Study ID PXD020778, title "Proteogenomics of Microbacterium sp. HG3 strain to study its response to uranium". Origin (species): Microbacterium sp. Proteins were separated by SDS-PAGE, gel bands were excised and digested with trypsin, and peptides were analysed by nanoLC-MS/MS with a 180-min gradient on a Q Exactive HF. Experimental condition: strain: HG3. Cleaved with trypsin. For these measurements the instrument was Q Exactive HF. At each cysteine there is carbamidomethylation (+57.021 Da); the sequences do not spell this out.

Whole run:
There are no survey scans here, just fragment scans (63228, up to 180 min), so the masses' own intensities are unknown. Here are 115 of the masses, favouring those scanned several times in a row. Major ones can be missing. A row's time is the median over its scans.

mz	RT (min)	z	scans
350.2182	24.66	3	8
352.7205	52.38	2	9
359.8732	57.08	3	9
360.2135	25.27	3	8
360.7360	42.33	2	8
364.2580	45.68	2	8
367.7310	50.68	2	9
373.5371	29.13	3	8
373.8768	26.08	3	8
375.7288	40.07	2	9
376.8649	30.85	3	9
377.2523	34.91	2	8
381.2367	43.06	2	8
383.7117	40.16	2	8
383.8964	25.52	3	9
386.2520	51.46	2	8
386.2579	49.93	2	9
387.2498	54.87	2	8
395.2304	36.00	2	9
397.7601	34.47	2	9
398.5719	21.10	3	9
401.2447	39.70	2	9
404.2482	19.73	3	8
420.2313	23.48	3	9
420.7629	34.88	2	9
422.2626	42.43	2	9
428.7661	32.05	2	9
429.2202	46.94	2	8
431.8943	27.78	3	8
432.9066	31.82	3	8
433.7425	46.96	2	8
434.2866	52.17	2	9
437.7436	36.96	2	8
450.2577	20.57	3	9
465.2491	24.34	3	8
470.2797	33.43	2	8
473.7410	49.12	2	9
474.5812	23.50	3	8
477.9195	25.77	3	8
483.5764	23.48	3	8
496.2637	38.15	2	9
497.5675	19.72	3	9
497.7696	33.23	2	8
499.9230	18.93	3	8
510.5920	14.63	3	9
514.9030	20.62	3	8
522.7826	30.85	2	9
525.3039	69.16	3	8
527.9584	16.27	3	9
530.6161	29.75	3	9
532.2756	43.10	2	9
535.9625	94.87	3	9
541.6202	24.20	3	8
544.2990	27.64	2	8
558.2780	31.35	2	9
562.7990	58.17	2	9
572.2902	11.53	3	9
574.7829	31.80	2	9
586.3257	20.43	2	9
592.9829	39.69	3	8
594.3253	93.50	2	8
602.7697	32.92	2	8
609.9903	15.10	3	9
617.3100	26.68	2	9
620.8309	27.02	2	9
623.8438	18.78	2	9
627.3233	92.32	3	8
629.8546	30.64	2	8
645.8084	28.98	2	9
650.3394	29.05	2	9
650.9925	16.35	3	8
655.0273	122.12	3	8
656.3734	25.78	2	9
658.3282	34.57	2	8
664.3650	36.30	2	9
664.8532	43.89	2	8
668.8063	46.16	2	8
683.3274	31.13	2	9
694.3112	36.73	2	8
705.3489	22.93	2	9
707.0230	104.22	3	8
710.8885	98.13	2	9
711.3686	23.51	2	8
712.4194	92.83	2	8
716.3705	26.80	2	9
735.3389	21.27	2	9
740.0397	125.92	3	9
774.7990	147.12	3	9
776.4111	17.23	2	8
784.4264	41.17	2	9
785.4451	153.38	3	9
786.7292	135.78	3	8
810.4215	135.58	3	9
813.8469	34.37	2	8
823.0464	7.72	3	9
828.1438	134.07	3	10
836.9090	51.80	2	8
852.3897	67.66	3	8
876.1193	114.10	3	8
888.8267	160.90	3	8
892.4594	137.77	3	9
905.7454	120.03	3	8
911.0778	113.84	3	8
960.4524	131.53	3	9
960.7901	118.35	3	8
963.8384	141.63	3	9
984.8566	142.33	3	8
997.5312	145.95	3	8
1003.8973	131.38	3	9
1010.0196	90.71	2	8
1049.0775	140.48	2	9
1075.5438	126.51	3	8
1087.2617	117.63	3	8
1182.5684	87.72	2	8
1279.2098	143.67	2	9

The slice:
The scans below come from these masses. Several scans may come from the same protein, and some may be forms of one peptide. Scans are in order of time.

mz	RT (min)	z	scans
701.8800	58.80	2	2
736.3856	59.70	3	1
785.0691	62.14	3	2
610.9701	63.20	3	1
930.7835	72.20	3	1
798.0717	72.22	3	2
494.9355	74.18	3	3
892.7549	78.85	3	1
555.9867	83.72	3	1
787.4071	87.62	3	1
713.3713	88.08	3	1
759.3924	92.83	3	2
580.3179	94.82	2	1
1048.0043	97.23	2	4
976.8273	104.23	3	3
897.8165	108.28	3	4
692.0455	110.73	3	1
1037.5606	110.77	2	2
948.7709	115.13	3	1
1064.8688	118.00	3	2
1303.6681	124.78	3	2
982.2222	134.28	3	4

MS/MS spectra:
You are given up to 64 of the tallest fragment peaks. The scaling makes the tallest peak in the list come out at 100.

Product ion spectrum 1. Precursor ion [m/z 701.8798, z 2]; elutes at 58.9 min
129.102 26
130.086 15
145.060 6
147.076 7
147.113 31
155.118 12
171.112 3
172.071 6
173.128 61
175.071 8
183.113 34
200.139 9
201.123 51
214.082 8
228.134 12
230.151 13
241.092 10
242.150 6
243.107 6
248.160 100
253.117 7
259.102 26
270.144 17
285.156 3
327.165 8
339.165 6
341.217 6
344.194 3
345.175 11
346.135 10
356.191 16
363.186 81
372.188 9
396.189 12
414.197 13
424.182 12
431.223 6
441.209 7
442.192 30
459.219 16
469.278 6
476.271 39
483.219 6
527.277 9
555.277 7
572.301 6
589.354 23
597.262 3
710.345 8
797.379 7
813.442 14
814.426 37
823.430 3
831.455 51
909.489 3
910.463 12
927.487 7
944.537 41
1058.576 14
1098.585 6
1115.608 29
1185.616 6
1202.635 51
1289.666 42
Fragment assignments: 129.102 y1-H2O; 130.086 y1-NH3; 145.060 int(SG); 147.076 int(SS-CO); 147.113 y1; 172.071 int(GN); 173.128 a2; 175.071 int(SS); 183.113 b2-H2O; 200.139 int(NL-CO); 201.123 b2; 228.134 int(NL); 230.151 y2-H2O; 241.092 int(SGN-H2O); 242.150 int(LQ); 243.107 int(QN); 248.160 y2; 259.102 int(SGN); 270.144 b3-H2O; 285.156 int(GNL); 327.165 b4-H2O; 341.217 int(NLI); 345.175 b4; 346.135 int(SSGN); 356.191 int(NLQ); 363.186 y3; 372.188 int(SGNL); 431.223 a5; 441.209 b5-H2O; 442.192 b5-NH3; 459.219 b5; 469.278 int(LQNL); 476.271 y4; 555.277 b6-NH3; 572.301 b6; 589.354 y5; 797.379 b8-NH3; 813.442 y7-H2O; 814.426 y7-NH3; 831.455 y7; 910.463 b9-NH3; 927.487 b9; 944.537 y8; 1058.576 y9; 1098.585 y10-NH3; 1115.608 y10; 1185.616 y11-NH3; 1202.635 y11; 1289.666 y12
Proposed sequence: ISSGNLQNLIDTK (high, 99%)

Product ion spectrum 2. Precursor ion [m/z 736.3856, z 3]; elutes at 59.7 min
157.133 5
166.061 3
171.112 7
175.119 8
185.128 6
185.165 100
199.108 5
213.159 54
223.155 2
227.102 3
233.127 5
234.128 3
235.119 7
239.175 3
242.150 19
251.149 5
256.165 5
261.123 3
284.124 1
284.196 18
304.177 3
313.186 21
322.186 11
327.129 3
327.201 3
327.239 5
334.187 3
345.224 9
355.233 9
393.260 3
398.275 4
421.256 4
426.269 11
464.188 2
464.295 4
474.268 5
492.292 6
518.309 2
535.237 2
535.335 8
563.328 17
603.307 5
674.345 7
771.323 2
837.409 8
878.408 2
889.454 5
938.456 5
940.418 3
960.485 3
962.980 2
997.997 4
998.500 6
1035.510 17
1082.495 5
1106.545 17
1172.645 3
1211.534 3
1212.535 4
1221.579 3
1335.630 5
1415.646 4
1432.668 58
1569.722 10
Fragment assignments: 157.133 int(LA-CO); 171.112 int(AV); 175.119 y1; 185.128 int(LA); 185.165 a2; 199.108 int(PT); 213.159 b2; 223.155 int(IH-CO); 235.119 int(HP); 242.150 int(AAV); 251.149 int(IH); 256.165 int(LAA); 284.124 int(DAP); 284.196 b3; 313.186 int(AAVA); 322.186 int(AIH); 327.129 int(PND); 327.239 a4; 345.224 y3; 355.233 b4; 421.256 int(VAIH); 464.188 int(HPND); 474.268 y4; 603.307 y5; 674.345 y6; 837.409 y7; 938.456 y8; 960.485 b19^2; 997.997 y19^2; 998.500 y19^2+i; 1035.510 y9; 1106.545 y10; 1172.645 b12; 1221.579 y11; 1415.646 y13-NH3; 1432.668 y13; 1569.722 y14
Proposed sequence: VLAAVAIHPNDAPTYAEEGLR (high, 99%)

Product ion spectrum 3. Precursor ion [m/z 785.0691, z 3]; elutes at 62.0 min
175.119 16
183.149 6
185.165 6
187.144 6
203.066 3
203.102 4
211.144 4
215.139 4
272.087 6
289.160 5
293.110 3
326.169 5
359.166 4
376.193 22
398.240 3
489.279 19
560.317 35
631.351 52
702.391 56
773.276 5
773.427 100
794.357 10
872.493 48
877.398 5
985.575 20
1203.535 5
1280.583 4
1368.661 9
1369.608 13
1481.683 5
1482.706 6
Fragment assignments: 175.119 y1; 187.144 int(TI-CO); 203.066 int(SD); 215.139 int(TI); 289.160 y2; 293.110 b2; 359.166 y3-NH3; 376.193 y3; 489.279 y4; 560.317 y5; 631.351 y6; 702.391 y7; 773.427 y8; 794.357 b7; 872.493 y9; 877.398 b8-H2O; 985.575 y10; 1481.683 b14
Proposed sequence: YEAHHGVTISDSALVAAAALSNR (high, 99%)

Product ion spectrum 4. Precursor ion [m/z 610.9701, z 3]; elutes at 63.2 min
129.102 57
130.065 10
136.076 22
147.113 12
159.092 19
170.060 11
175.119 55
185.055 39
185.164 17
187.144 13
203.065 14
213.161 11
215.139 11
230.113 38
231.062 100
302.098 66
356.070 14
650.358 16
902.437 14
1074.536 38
Fragment assignments: 175.119 y1; 187.144 int(LT-CO); 203.065 a2; 215.139 int(LT); 230.113 int(TQ); 231.062 b2; 302.098 b3; 650.358 y5; 902.437 y7; 1074.536 y9
Proposed sequence: DDALTQITADHTFVQR (fairly high, 90%)

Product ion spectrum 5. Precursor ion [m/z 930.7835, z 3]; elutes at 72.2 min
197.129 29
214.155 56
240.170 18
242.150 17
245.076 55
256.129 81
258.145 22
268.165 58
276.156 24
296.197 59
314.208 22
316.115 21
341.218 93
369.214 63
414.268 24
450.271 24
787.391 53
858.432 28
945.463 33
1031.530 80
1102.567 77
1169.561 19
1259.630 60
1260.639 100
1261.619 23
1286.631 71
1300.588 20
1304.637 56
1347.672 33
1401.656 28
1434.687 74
Fragment assignments: 256.129 b3; 258.145 int(GSL); 268.165 int(PGI); 341.218 a4; 369.214 b4; 450.271 b5-H2O; 787.391 y7; 858.432 y8; 945.463 y9; 1169.561 y11; 1300.588 y12; 1401.656 y13
Proposed sequence: TPGIVYGDDGSLTITMSHSAPEDSLAR (fairly high, 90%)

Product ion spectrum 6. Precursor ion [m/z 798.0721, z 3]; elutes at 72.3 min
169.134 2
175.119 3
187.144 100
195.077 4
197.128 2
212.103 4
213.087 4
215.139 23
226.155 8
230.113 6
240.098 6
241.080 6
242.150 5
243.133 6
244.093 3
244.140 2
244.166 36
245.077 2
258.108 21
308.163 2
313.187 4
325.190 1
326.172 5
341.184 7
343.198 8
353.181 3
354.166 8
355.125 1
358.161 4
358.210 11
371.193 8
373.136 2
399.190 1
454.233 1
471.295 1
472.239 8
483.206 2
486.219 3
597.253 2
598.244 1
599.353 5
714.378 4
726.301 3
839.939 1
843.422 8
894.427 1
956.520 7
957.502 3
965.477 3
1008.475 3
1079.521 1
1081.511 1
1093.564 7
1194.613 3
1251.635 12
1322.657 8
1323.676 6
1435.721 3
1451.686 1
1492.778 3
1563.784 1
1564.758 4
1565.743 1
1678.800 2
Fragment assignments: 187.144 a2; 197.128 b2-H2O; 212.103 int(NP); 215.139 b2; 226.155 y2-H2O; 230.113 int(AGT); 240.098 int(QE-H2O); 242.150 int(IQ); 243.133 int(EL); 244.093 int(DQ); 244.166 y2; 245.077 int(ED); 258.108 int(QE); 313.187 int(AGLA); 325.190 b3-H2O; 326.172 b3-NH3; 341.184 y3-NH3; 343.198 b3; 353.181 int(IQE-H2O); 355.125 int(EDQ-H2O); 358.161 int(LED); 358.210 y3; 371.193 int(IQE); 373.136 int(EDQ); 454.233 b4-H2O; 471.295 y4; 472.239 b4; 486.219 int(IEDQ); 599.353 y5; 843.422 y7; 1093.564 y9; 1194.613 y10; 1251.635 y11; 1322.657 y12; 1492.778 y14
Proposed sequence: TIQELEDAGLAGTHIEDQINPK (high, 99%)

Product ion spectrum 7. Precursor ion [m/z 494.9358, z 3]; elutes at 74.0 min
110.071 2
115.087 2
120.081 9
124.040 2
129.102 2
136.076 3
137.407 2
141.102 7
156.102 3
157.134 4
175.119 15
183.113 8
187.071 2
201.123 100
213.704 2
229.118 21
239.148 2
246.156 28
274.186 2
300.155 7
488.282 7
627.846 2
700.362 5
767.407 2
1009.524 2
Fragment assignments: 175.119 y1; 187.071 int(AD); 201.123 a2; 229.118 b2; 246.156 y2; 300.155 b3; 488.282 y4; 627.846 y11^2; 700.362 y6
Proposed sequence: DLADLVRPDLEAR (high, 99%)

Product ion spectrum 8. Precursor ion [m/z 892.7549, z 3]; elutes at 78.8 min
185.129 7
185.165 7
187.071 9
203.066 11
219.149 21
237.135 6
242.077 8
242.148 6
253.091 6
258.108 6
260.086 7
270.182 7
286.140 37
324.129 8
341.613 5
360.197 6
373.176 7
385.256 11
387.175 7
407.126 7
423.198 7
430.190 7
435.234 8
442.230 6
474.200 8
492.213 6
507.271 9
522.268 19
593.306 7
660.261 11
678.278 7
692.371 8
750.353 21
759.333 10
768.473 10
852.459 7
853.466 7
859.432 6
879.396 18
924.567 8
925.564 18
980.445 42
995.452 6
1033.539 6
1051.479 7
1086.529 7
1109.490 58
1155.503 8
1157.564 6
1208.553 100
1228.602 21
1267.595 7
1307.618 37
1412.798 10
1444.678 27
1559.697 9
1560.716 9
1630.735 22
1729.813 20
Fragment assignments: 187.071 int(AD); 203.066 int(DS); 237.135 int(HV); 242.077 int(DSG-H2O); 253.091 int(DH); 260.086 int(DSG); 270.182 int(VAV); 286.140 b3; 324.129 int(ADH); 360.197 y3; 373.176 b4; 407.126 int(DSGM[Oxidation]); 423.198 int(VADH); 430.190 b5; 507.271 y4; 660.261 b7-H2O; 678.278 b7; 750.353 y6; 759.333 b8-H2O; 879.396 y7; 980.445 y8; 1109.490 y9; 1208.553 y10; 1307.618 y11; 1444.678 y12; 1559.697 y13; 1630.735 y14; 1729.813 y15
Proposed sequence: VADSGM[Oxidation]TVAVVADHVVETENEFNAR (high, 99%)

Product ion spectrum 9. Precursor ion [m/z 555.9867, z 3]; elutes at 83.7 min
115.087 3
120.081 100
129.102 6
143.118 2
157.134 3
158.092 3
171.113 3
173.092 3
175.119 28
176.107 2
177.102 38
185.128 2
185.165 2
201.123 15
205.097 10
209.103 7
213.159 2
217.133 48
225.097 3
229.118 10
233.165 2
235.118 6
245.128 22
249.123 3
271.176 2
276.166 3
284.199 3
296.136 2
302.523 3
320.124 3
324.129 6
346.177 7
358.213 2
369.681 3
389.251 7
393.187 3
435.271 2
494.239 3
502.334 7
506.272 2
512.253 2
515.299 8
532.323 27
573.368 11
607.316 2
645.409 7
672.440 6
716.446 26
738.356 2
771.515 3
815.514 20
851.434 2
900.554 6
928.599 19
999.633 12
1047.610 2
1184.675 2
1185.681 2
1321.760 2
Fragment assignments: 120.081 F immonium; 143.118 int(VA-CO); 157.134 int(AL-CO); 158.092 y1-NH3; 171.113 int(VA); 175.119 y1; 185.128 int(AL); 185.165 int(LV-CO); 209.103 int(HA); 213.159 int(LV); 217.133 a2; 225.097 int(SH); 245.128 b2; 249.123 int(FT); 271.176 y2-NH3; 284.199 int(ALV); 296.136 int(SHA); 346.177 b3; 358.213 int(LPF); 369.681 b7^2; 393.187 int(PSHA); 435.271 y3; 506.272 int(PSHAL); 512.253 b5-H2O; 515.299 y4-NH3; 532.323 y4; 645.409 y5; 716.446 y6; 738.356 b7; 815.514 y7; 851.434 b8; 928.599 y8; 999.633 y9
Proposed sequence: PFTPSHALVALPFIR (high, 99%)

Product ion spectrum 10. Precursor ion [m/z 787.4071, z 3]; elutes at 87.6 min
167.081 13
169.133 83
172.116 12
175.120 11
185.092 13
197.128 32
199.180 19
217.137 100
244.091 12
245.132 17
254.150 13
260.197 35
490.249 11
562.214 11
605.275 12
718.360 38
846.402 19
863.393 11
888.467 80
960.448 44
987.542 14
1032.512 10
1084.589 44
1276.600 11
Fragment assignments: 167.081 int(SP-H2O); 169.133 int(PV-CO); 185.092 int(SP); 197.128 int(PV); 217.137 a2; 244.091 int(NE); 245.132 b2; 254.150 int(PVG); 260.197 y2; 490.249 y4; 605.275 y5; 718.360 y6; 846.402 b7; 888.467 y8; 987.542 y9; 1084.589 y10
Proposed sequence: MLNETKEPVFSPVGLIDDDLK (fairly high, 90%)

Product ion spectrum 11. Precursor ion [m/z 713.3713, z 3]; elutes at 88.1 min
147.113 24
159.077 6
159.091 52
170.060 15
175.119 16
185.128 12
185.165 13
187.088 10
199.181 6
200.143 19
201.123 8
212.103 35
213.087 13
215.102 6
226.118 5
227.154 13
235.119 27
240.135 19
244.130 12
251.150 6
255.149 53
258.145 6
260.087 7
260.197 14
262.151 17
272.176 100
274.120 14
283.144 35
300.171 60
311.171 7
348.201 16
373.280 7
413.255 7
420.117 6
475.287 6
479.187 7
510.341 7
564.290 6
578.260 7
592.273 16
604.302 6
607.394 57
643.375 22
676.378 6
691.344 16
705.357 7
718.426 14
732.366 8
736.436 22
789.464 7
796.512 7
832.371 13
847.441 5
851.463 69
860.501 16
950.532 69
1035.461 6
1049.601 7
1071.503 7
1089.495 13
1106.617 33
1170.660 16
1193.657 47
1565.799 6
Fragment assignments: 147.113 y1; 159.091 W immonium; 201.123 int(LS); 215.102 int(VD); 226.118 int(SGV-H2O); 235.119 int(PH); 240.135 int(GLS-H2O); 244.130 int(SGV); 251.150 int(HI); 258.145 int(GLS); 260.087 int(SDG); 260.197 y2; 272.176 a2; 274.120 int(LC); 300.171 b2; 348.201 int(PHI); 373.280 y3; 413.255 b3; 420.117 int(CSDG); 479.187 int(DEPH); 510.341 y4; 607.394 y5; 718.426 y6-H2O; 736.436 y6; 832.371 b7; 851.463 y7; 950.532 y8; 1049.601 y9; 1071.503 b10-H2O; 1089.495 b10; 1106.617 y10; 1193.657 y11
Proposed sequence: WLLCSDGLSGVVDEPHILK (high, 99%)

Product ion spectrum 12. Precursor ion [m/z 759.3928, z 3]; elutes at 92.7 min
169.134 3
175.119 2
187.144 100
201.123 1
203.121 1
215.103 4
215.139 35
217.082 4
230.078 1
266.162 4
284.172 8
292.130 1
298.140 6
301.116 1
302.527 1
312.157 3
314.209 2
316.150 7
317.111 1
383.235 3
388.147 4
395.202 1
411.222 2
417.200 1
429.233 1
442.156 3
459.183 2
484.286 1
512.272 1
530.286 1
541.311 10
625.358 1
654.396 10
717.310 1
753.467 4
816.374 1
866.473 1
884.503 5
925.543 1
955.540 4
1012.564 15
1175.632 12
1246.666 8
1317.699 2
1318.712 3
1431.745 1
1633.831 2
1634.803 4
Fragment assignments: 187.144 a2; 201.123 int(IS); 215.103 int(VD); 215.139 b2; 217.082 int(DT); 230.078 int(DN); 266.162 y2-H2O; 284.172 y2; 292.130 int(AYG); 298.140 int(VDT-H2O); 301.116 int(DNA); 314.209 b3; 316.150 int(VDT); 317.111 int(SDN); 383.235 y3; 388.147 int(SDNA); 395.202 int(GTVH); 411.222 b4-H2O; 417.200 int(DTIS); 429.233 b4; 484.286 y4; 512.272 b5-H2O; 530.286 b5; 541.311 y5; 625.358 b6-H2O; 654.396 y6; 753.467 y7; 884.503 y8; 955.540 y9; 1012.564 y10; 1175.632 y11; 1246.666 y12; 1317.699 y13; 1431.745 y14
Proposed sequence: TIVDTISDNAAYGAMVLGTVHK (high, 99%)

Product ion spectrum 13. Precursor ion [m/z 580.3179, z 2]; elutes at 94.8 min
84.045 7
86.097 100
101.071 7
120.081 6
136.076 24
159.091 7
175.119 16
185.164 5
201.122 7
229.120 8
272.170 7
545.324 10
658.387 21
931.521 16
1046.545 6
Fragment assignments: 86.097 L/I immonium; 159.091 W immonium; 175.119 y1; 201.122 a2; 229.120 b2; 545.324 y4; 931.521 y7; 1046.545 y8
Proposed sequence: IDSWLWAIR (high, 99%)

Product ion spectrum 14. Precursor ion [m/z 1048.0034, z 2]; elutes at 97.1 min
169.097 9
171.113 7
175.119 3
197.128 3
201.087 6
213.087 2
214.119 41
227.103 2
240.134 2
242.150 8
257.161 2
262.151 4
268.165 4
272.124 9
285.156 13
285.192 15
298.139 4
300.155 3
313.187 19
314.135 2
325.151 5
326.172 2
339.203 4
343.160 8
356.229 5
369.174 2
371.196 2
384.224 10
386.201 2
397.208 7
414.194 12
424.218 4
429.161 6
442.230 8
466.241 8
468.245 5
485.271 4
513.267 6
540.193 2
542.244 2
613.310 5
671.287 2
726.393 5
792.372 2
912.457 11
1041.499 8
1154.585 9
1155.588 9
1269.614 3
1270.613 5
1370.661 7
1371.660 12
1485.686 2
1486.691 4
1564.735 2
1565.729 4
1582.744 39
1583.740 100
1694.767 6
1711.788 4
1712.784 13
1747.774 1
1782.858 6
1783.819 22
Fragment assignments: 175.119 y1; 214.119 b3; 242.150 int(AAV); 262.151 y2; 285.192 a4; 298.139 int(AEP); 300.155 int(VAE); 313.187 b4; 314.135 int(PDT); 356.229 a5; 384.224 b5; 397.208 int(VAEP); 429.161 int(PDTD); 466.241 y4; 485.271 a6; 513.267 b6; 542.244 int(PDTDI); 613.310 y5; 671.287 int(PDTDIE); 726.393 y6; 912.457 y8; 1041.499 y9; 1154.585 y10; 1155.588 y10+i; 1269.614 y11; 1370.661 y12; 1485.686 y13; 1564.735 y14-H2O; 1582.744 y14; 1694.767 y15-NH3; 1711.788 y15
Proposed sequence: AAAVAEPDTDIEGELFGFSR (high, 99%)

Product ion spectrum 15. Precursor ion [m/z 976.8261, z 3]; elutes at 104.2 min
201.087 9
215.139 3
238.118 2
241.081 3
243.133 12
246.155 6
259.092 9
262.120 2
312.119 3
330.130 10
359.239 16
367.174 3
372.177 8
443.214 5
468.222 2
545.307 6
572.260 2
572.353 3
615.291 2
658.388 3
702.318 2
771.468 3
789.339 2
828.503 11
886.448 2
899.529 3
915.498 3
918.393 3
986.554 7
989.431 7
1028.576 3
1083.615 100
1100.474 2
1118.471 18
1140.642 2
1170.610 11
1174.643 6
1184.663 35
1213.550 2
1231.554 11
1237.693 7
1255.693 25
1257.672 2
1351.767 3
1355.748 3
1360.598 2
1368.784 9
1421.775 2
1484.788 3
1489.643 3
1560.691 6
Fragment assignments: 201.087 int(EA); 215.139 int(EL-CO); 241.081 int(EE-H2O); 243.133 int(EL); 246.155 y2; 259.092 int(EE); 312.119 int(EAE-H2O); 330.130 int(EAE); 359.239 y3; 367.174 b3; 372.177 int(ELE); 443.214 int(EAEL); 468.222 b4; 545.307 y5; 615.291 b5; 658.388 y6; 702.318 b6; 771.468 y7; 828.503 y8; 899.529 y9; 918.393 b8; 986.554 y10; 989.431 b9; 1083.615 y11; 1100.474 b10-H2O; 1118.471 b10; 1184.663 y12; 1213.550 b11-H2O; 1231.554 b11; 1237.693 y13-H2O; 1255.693 y13; 1351.767 y14-NH3; 1360.598 b12; 1368.784 y14; 1489.643 b13; 1560.691 b14
Proposed sequence: TQHTFSSEAELEEALATPSAGLIADLAR (high, 99%)

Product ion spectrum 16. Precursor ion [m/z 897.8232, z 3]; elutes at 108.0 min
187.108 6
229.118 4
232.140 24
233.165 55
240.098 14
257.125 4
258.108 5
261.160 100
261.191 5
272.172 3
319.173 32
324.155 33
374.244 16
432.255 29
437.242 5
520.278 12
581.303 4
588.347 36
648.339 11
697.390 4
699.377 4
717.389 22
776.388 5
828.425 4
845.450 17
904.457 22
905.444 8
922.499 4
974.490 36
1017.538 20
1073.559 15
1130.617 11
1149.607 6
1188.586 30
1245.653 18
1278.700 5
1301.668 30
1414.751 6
Fragment assignments: 229.118 int(ID); 232.140 y2; 233.165 a2; 240.098 int(EQ-H2O); 257.125 int(QQ); 258.108 int(EQ); 261.160 b2; 319.173 y3; 324.155 int(PPE); 374.244 b3; 432.255 y4; 437.242 int(IPPE); 520.278 int(PPEPV); 581.303 int(PVQQQ); 588.347 y6; 648.339 int(PPEPVQ); 697.390 b6; 699.377 y7-H2O; 717.389 y7; 828.425 y8-NH3; 845.450 y8; 974.490 y9; 1073.559 y10; 1188.586 y11; 1301.668 y12; 1414.751 y13
Proposed sequence: LFIPPEPVQQQIIDVEQEGVLSGR (fairly high, 90%)

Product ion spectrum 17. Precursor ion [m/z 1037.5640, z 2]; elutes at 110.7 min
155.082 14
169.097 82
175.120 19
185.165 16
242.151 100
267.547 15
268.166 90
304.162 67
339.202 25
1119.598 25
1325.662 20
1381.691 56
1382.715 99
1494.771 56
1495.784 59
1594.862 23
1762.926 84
Fragment assignments: 175.120 y1; 242.151 b3; 268.166 int(PAV); 304.162 y2; 339.202 int(GLAP); 1381.691 y13; 1494.771 y14; 1495.784 y14+i
Proposed sequence: AGLAPAVIGSTITAVSVFDER (fairly high, 90%)

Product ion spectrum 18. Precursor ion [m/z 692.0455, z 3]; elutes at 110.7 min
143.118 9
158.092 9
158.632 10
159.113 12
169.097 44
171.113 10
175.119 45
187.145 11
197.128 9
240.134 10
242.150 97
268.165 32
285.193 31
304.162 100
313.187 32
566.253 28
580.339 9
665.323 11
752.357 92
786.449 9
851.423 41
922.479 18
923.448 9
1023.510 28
Same neutral mass as scan 17, at another charge and at about the same time. Recurring here: scan 17's b3, y1 and y2.
Fragment assignments: 143.118 int(GL-CO); 158.092 y1-NH3; 169.097 int(AP); 171.113 int(GL); 175.119 y1; 240.134 int(APA); 242.150 b3; 268.165 int(PAV); 285.193 a4; 304.162 y2; 313.187 b4; 566.253 y4; 580.339 b7; 665.323 y5; 752.357 y6; 851.423 y7; 1023.510 y9
Proposed sequence: AGLAPAVIGSTITAVSVFDER (high, 99%)

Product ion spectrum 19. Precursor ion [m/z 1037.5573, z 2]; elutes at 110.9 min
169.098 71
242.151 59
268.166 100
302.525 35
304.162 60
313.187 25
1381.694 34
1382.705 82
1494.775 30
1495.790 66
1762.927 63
The same precursor as scan 17 and at about the same time. The peaks in common include scan 17's b3, y2, y13 and y14.
Fragment assignments: 242.151 b3; 268.166 int(PAV); 304.162 y2; 313.187 b4; 1381.694 y13; 1494.775 y14
Proposed sequence: AGLAPAVIGSTITAVSVFDER (fairly high, 90%)

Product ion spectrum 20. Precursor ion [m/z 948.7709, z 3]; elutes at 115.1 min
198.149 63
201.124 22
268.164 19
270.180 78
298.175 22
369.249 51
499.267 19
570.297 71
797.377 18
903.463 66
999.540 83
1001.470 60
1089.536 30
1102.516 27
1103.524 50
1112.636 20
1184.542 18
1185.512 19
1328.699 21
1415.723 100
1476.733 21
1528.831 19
Fragment assignments: nothing assigned
Proposed sequence: not identified
A peptide near this m/z would explain some peaks: GVIVISSELPELLGISDR (2+, m/z 949.04): 270.180 b3; 369.249 b4; 999.540 y9; 1112.636 y10; 1328.699 y12; 1528.831 y14

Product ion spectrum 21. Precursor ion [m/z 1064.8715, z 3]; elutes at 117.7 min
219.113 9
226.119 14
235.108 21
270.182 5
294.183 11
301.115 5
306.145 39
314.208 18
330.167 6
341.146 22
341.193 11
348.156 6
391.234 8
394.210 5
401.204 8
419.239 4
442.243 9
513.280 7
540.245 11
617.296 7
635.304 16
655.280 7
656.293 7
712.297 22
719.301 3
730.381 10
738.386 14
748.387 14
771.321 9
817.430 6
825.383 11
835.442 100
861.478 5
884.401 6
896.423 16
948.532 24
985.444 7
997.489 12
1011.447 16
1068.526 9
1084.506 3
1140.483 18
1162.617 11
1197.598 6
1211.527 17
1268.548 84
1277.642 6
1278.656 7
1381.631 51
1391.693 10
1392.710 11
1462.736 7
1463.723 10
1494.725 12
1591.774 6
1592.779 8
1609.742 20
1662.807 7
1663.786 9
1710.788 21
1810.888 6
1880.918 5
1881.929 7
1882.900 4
Fragment assignments: 301.115 int(AND); 341.146 int(PQD); 341.193 y3; 348.156 int(FAE); 394.210 int(PPQA); 442.243 y4; 513.280 y5; 656.293 int(PQDSVE); 738.386 y7; 817.430 y8-H2O; 825.383 b8-NH3; 835.442 y8; 896.423 y17-H2O^2; 948.532 y9; 997.489 y19^2; 1162.617 y11; 1277.642 y12; 1278.656 y12+i; 1391.693 y13; 1462.736 y14; 1591.774 y15; 1592.779 y15+i; 1662.807 y16; 1880.918 y18; 1881.929 y18+i
Proposed sequence: TITPQDSVEDLIAFAEANDVDLPPQATHGK (fairly high, 90%)
Apparently also in the isolation window: YAALTDILGAEDALGDMDFK (2+, m/z 1065.01): 235.108 b2; 294.183 y2; 306.145 b3; 540.245 y4; 635.304 b6; 655.280 y5; 712.297 y6; 748.387 b7; 861.478 b8; 1011.447 y9; 1140.483 y10; 1211.527 y11; 1268.548 y12; 1381.631 y13; 1494.725 y14; 1609.742 y15; 1710.788 y16

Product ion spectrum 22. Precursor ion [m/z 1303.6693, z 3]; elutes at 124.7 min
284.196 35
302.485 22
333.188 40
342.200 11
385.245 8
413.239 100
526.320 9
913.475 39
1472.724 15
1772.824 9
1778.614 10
Fragment assignments: 284.196 b3; 333.188 y3; 342.200 int(IVE); 385.245 a4; 413.239 b4; 526.320 b5; 913.475 y9; 1472.724 y14; 1772.824 y17
Proposed sequence: AIVEIPLDGSAAEDASAITVIVQGDGFFAHPALSPDGTR with an M+1 precursor (low, 55%) / AIVEIPVDGSAAEDASALTVIVQGEGFFAHPALSPDGTR with an M+1 precursor (very low, 5%)
The evidence is split between these peptides.

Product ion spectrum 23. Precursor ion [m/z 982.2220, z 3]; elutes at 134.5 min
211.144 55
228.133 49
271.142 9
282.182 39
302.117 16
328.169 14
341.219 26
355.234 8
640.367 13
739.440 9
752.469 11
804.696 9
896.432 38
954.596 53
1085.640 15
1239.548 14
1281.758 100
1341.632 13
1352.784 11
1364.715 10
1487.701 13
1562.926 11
Fragment assignments: 211.144 int(PL); 271.142 b3; 282.182 int(PLA); 328.169 int(PVM); 355.234 int(IIQ); 752.469 b8; 954.596 y9; 1085.640 y10; 1281.758 y12; 1352.784 y13; 1364.715 b14-H2O; 1562.926 y15
Proposed sequence: VNGLALLAVEDDATPLAPVMPVLIIQGSK (fairly high, 90%)

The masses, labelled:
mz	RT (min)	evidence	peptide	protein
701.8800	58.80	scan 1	ISSGNLQNLIDTK	-
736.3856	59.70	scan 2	VLAAVAIHPNDAPTYAEEGLR	-
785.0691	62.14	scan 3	YEAHHGVTISDSALVAAAALSNR	-
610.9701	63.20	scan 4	DDALTQITADHTFVQR	Protein phosphatase 2C domain-containing protein (A0ACD4B6I0)
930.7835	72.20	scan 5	TPGIVYGDDGSLTITMSHSAPEDSLAR	-
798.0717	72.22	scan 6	TIQELEDAGLAGTHIEDQINPK	-
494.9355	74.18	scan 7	DLADLVRPDLEAR	-
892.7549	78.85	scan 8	VADSGM[Oxidation]TVAVVADHVVETENEFNAR	-
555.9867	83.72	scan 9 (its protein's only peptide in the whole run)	PFTPSHALVALPFIR	DUF4184 family protein (A0AAJ5VDD3) (rests on one peptide)
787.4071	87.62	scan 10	MLNETKEPVFSPVGLIDDDLK	-
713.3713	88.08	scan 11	WLLCSDGLSGVVDEPHILK	Protein phosphatase 2C domain-containing protein (A0ACD4B6I0)
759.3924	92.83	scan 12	TIVDTISDNAAYGAMVLGTVHK	-
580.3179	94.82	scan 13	IDSWLWAIR	-
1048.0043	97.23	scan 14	AAAVAEPDTDIEGELFGFSR	-
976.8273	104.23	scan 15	TQHTFSSEAELEEALATPSAGLIADLAR	-
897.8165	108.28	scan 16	LFIPPEPVQQQIIDVEQEGVLSGR	-
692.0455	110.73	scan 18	AGLAPAVIGSTITAVSVFDER	-
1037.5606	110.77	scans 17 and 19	AGLAPAVIGSTITAVSVFDER	-
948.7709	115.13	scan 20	no label	-
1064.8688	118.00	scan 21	TITPQDSVEDLIAFAEANDVDLPPQATHGK	-
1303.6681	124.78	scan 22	AIVEIPLDGSAAEDASAITVIVQGDGFFAHPALSPDGTR with an M+1 precursor (uncertain)	-
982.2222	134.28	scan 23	VNGLALLAVEDDATPLAPVMPVLIIQGSK	-

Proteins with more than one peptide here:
- Scans 4 and 11: 2 peptides of Protein phosphatase 2C domain-containing protein (NMQ05_00160, A0ACD4B6I0, Microbacterium maritypicum). These scans cover residues 124-139 and 186-204 of its 433 residues.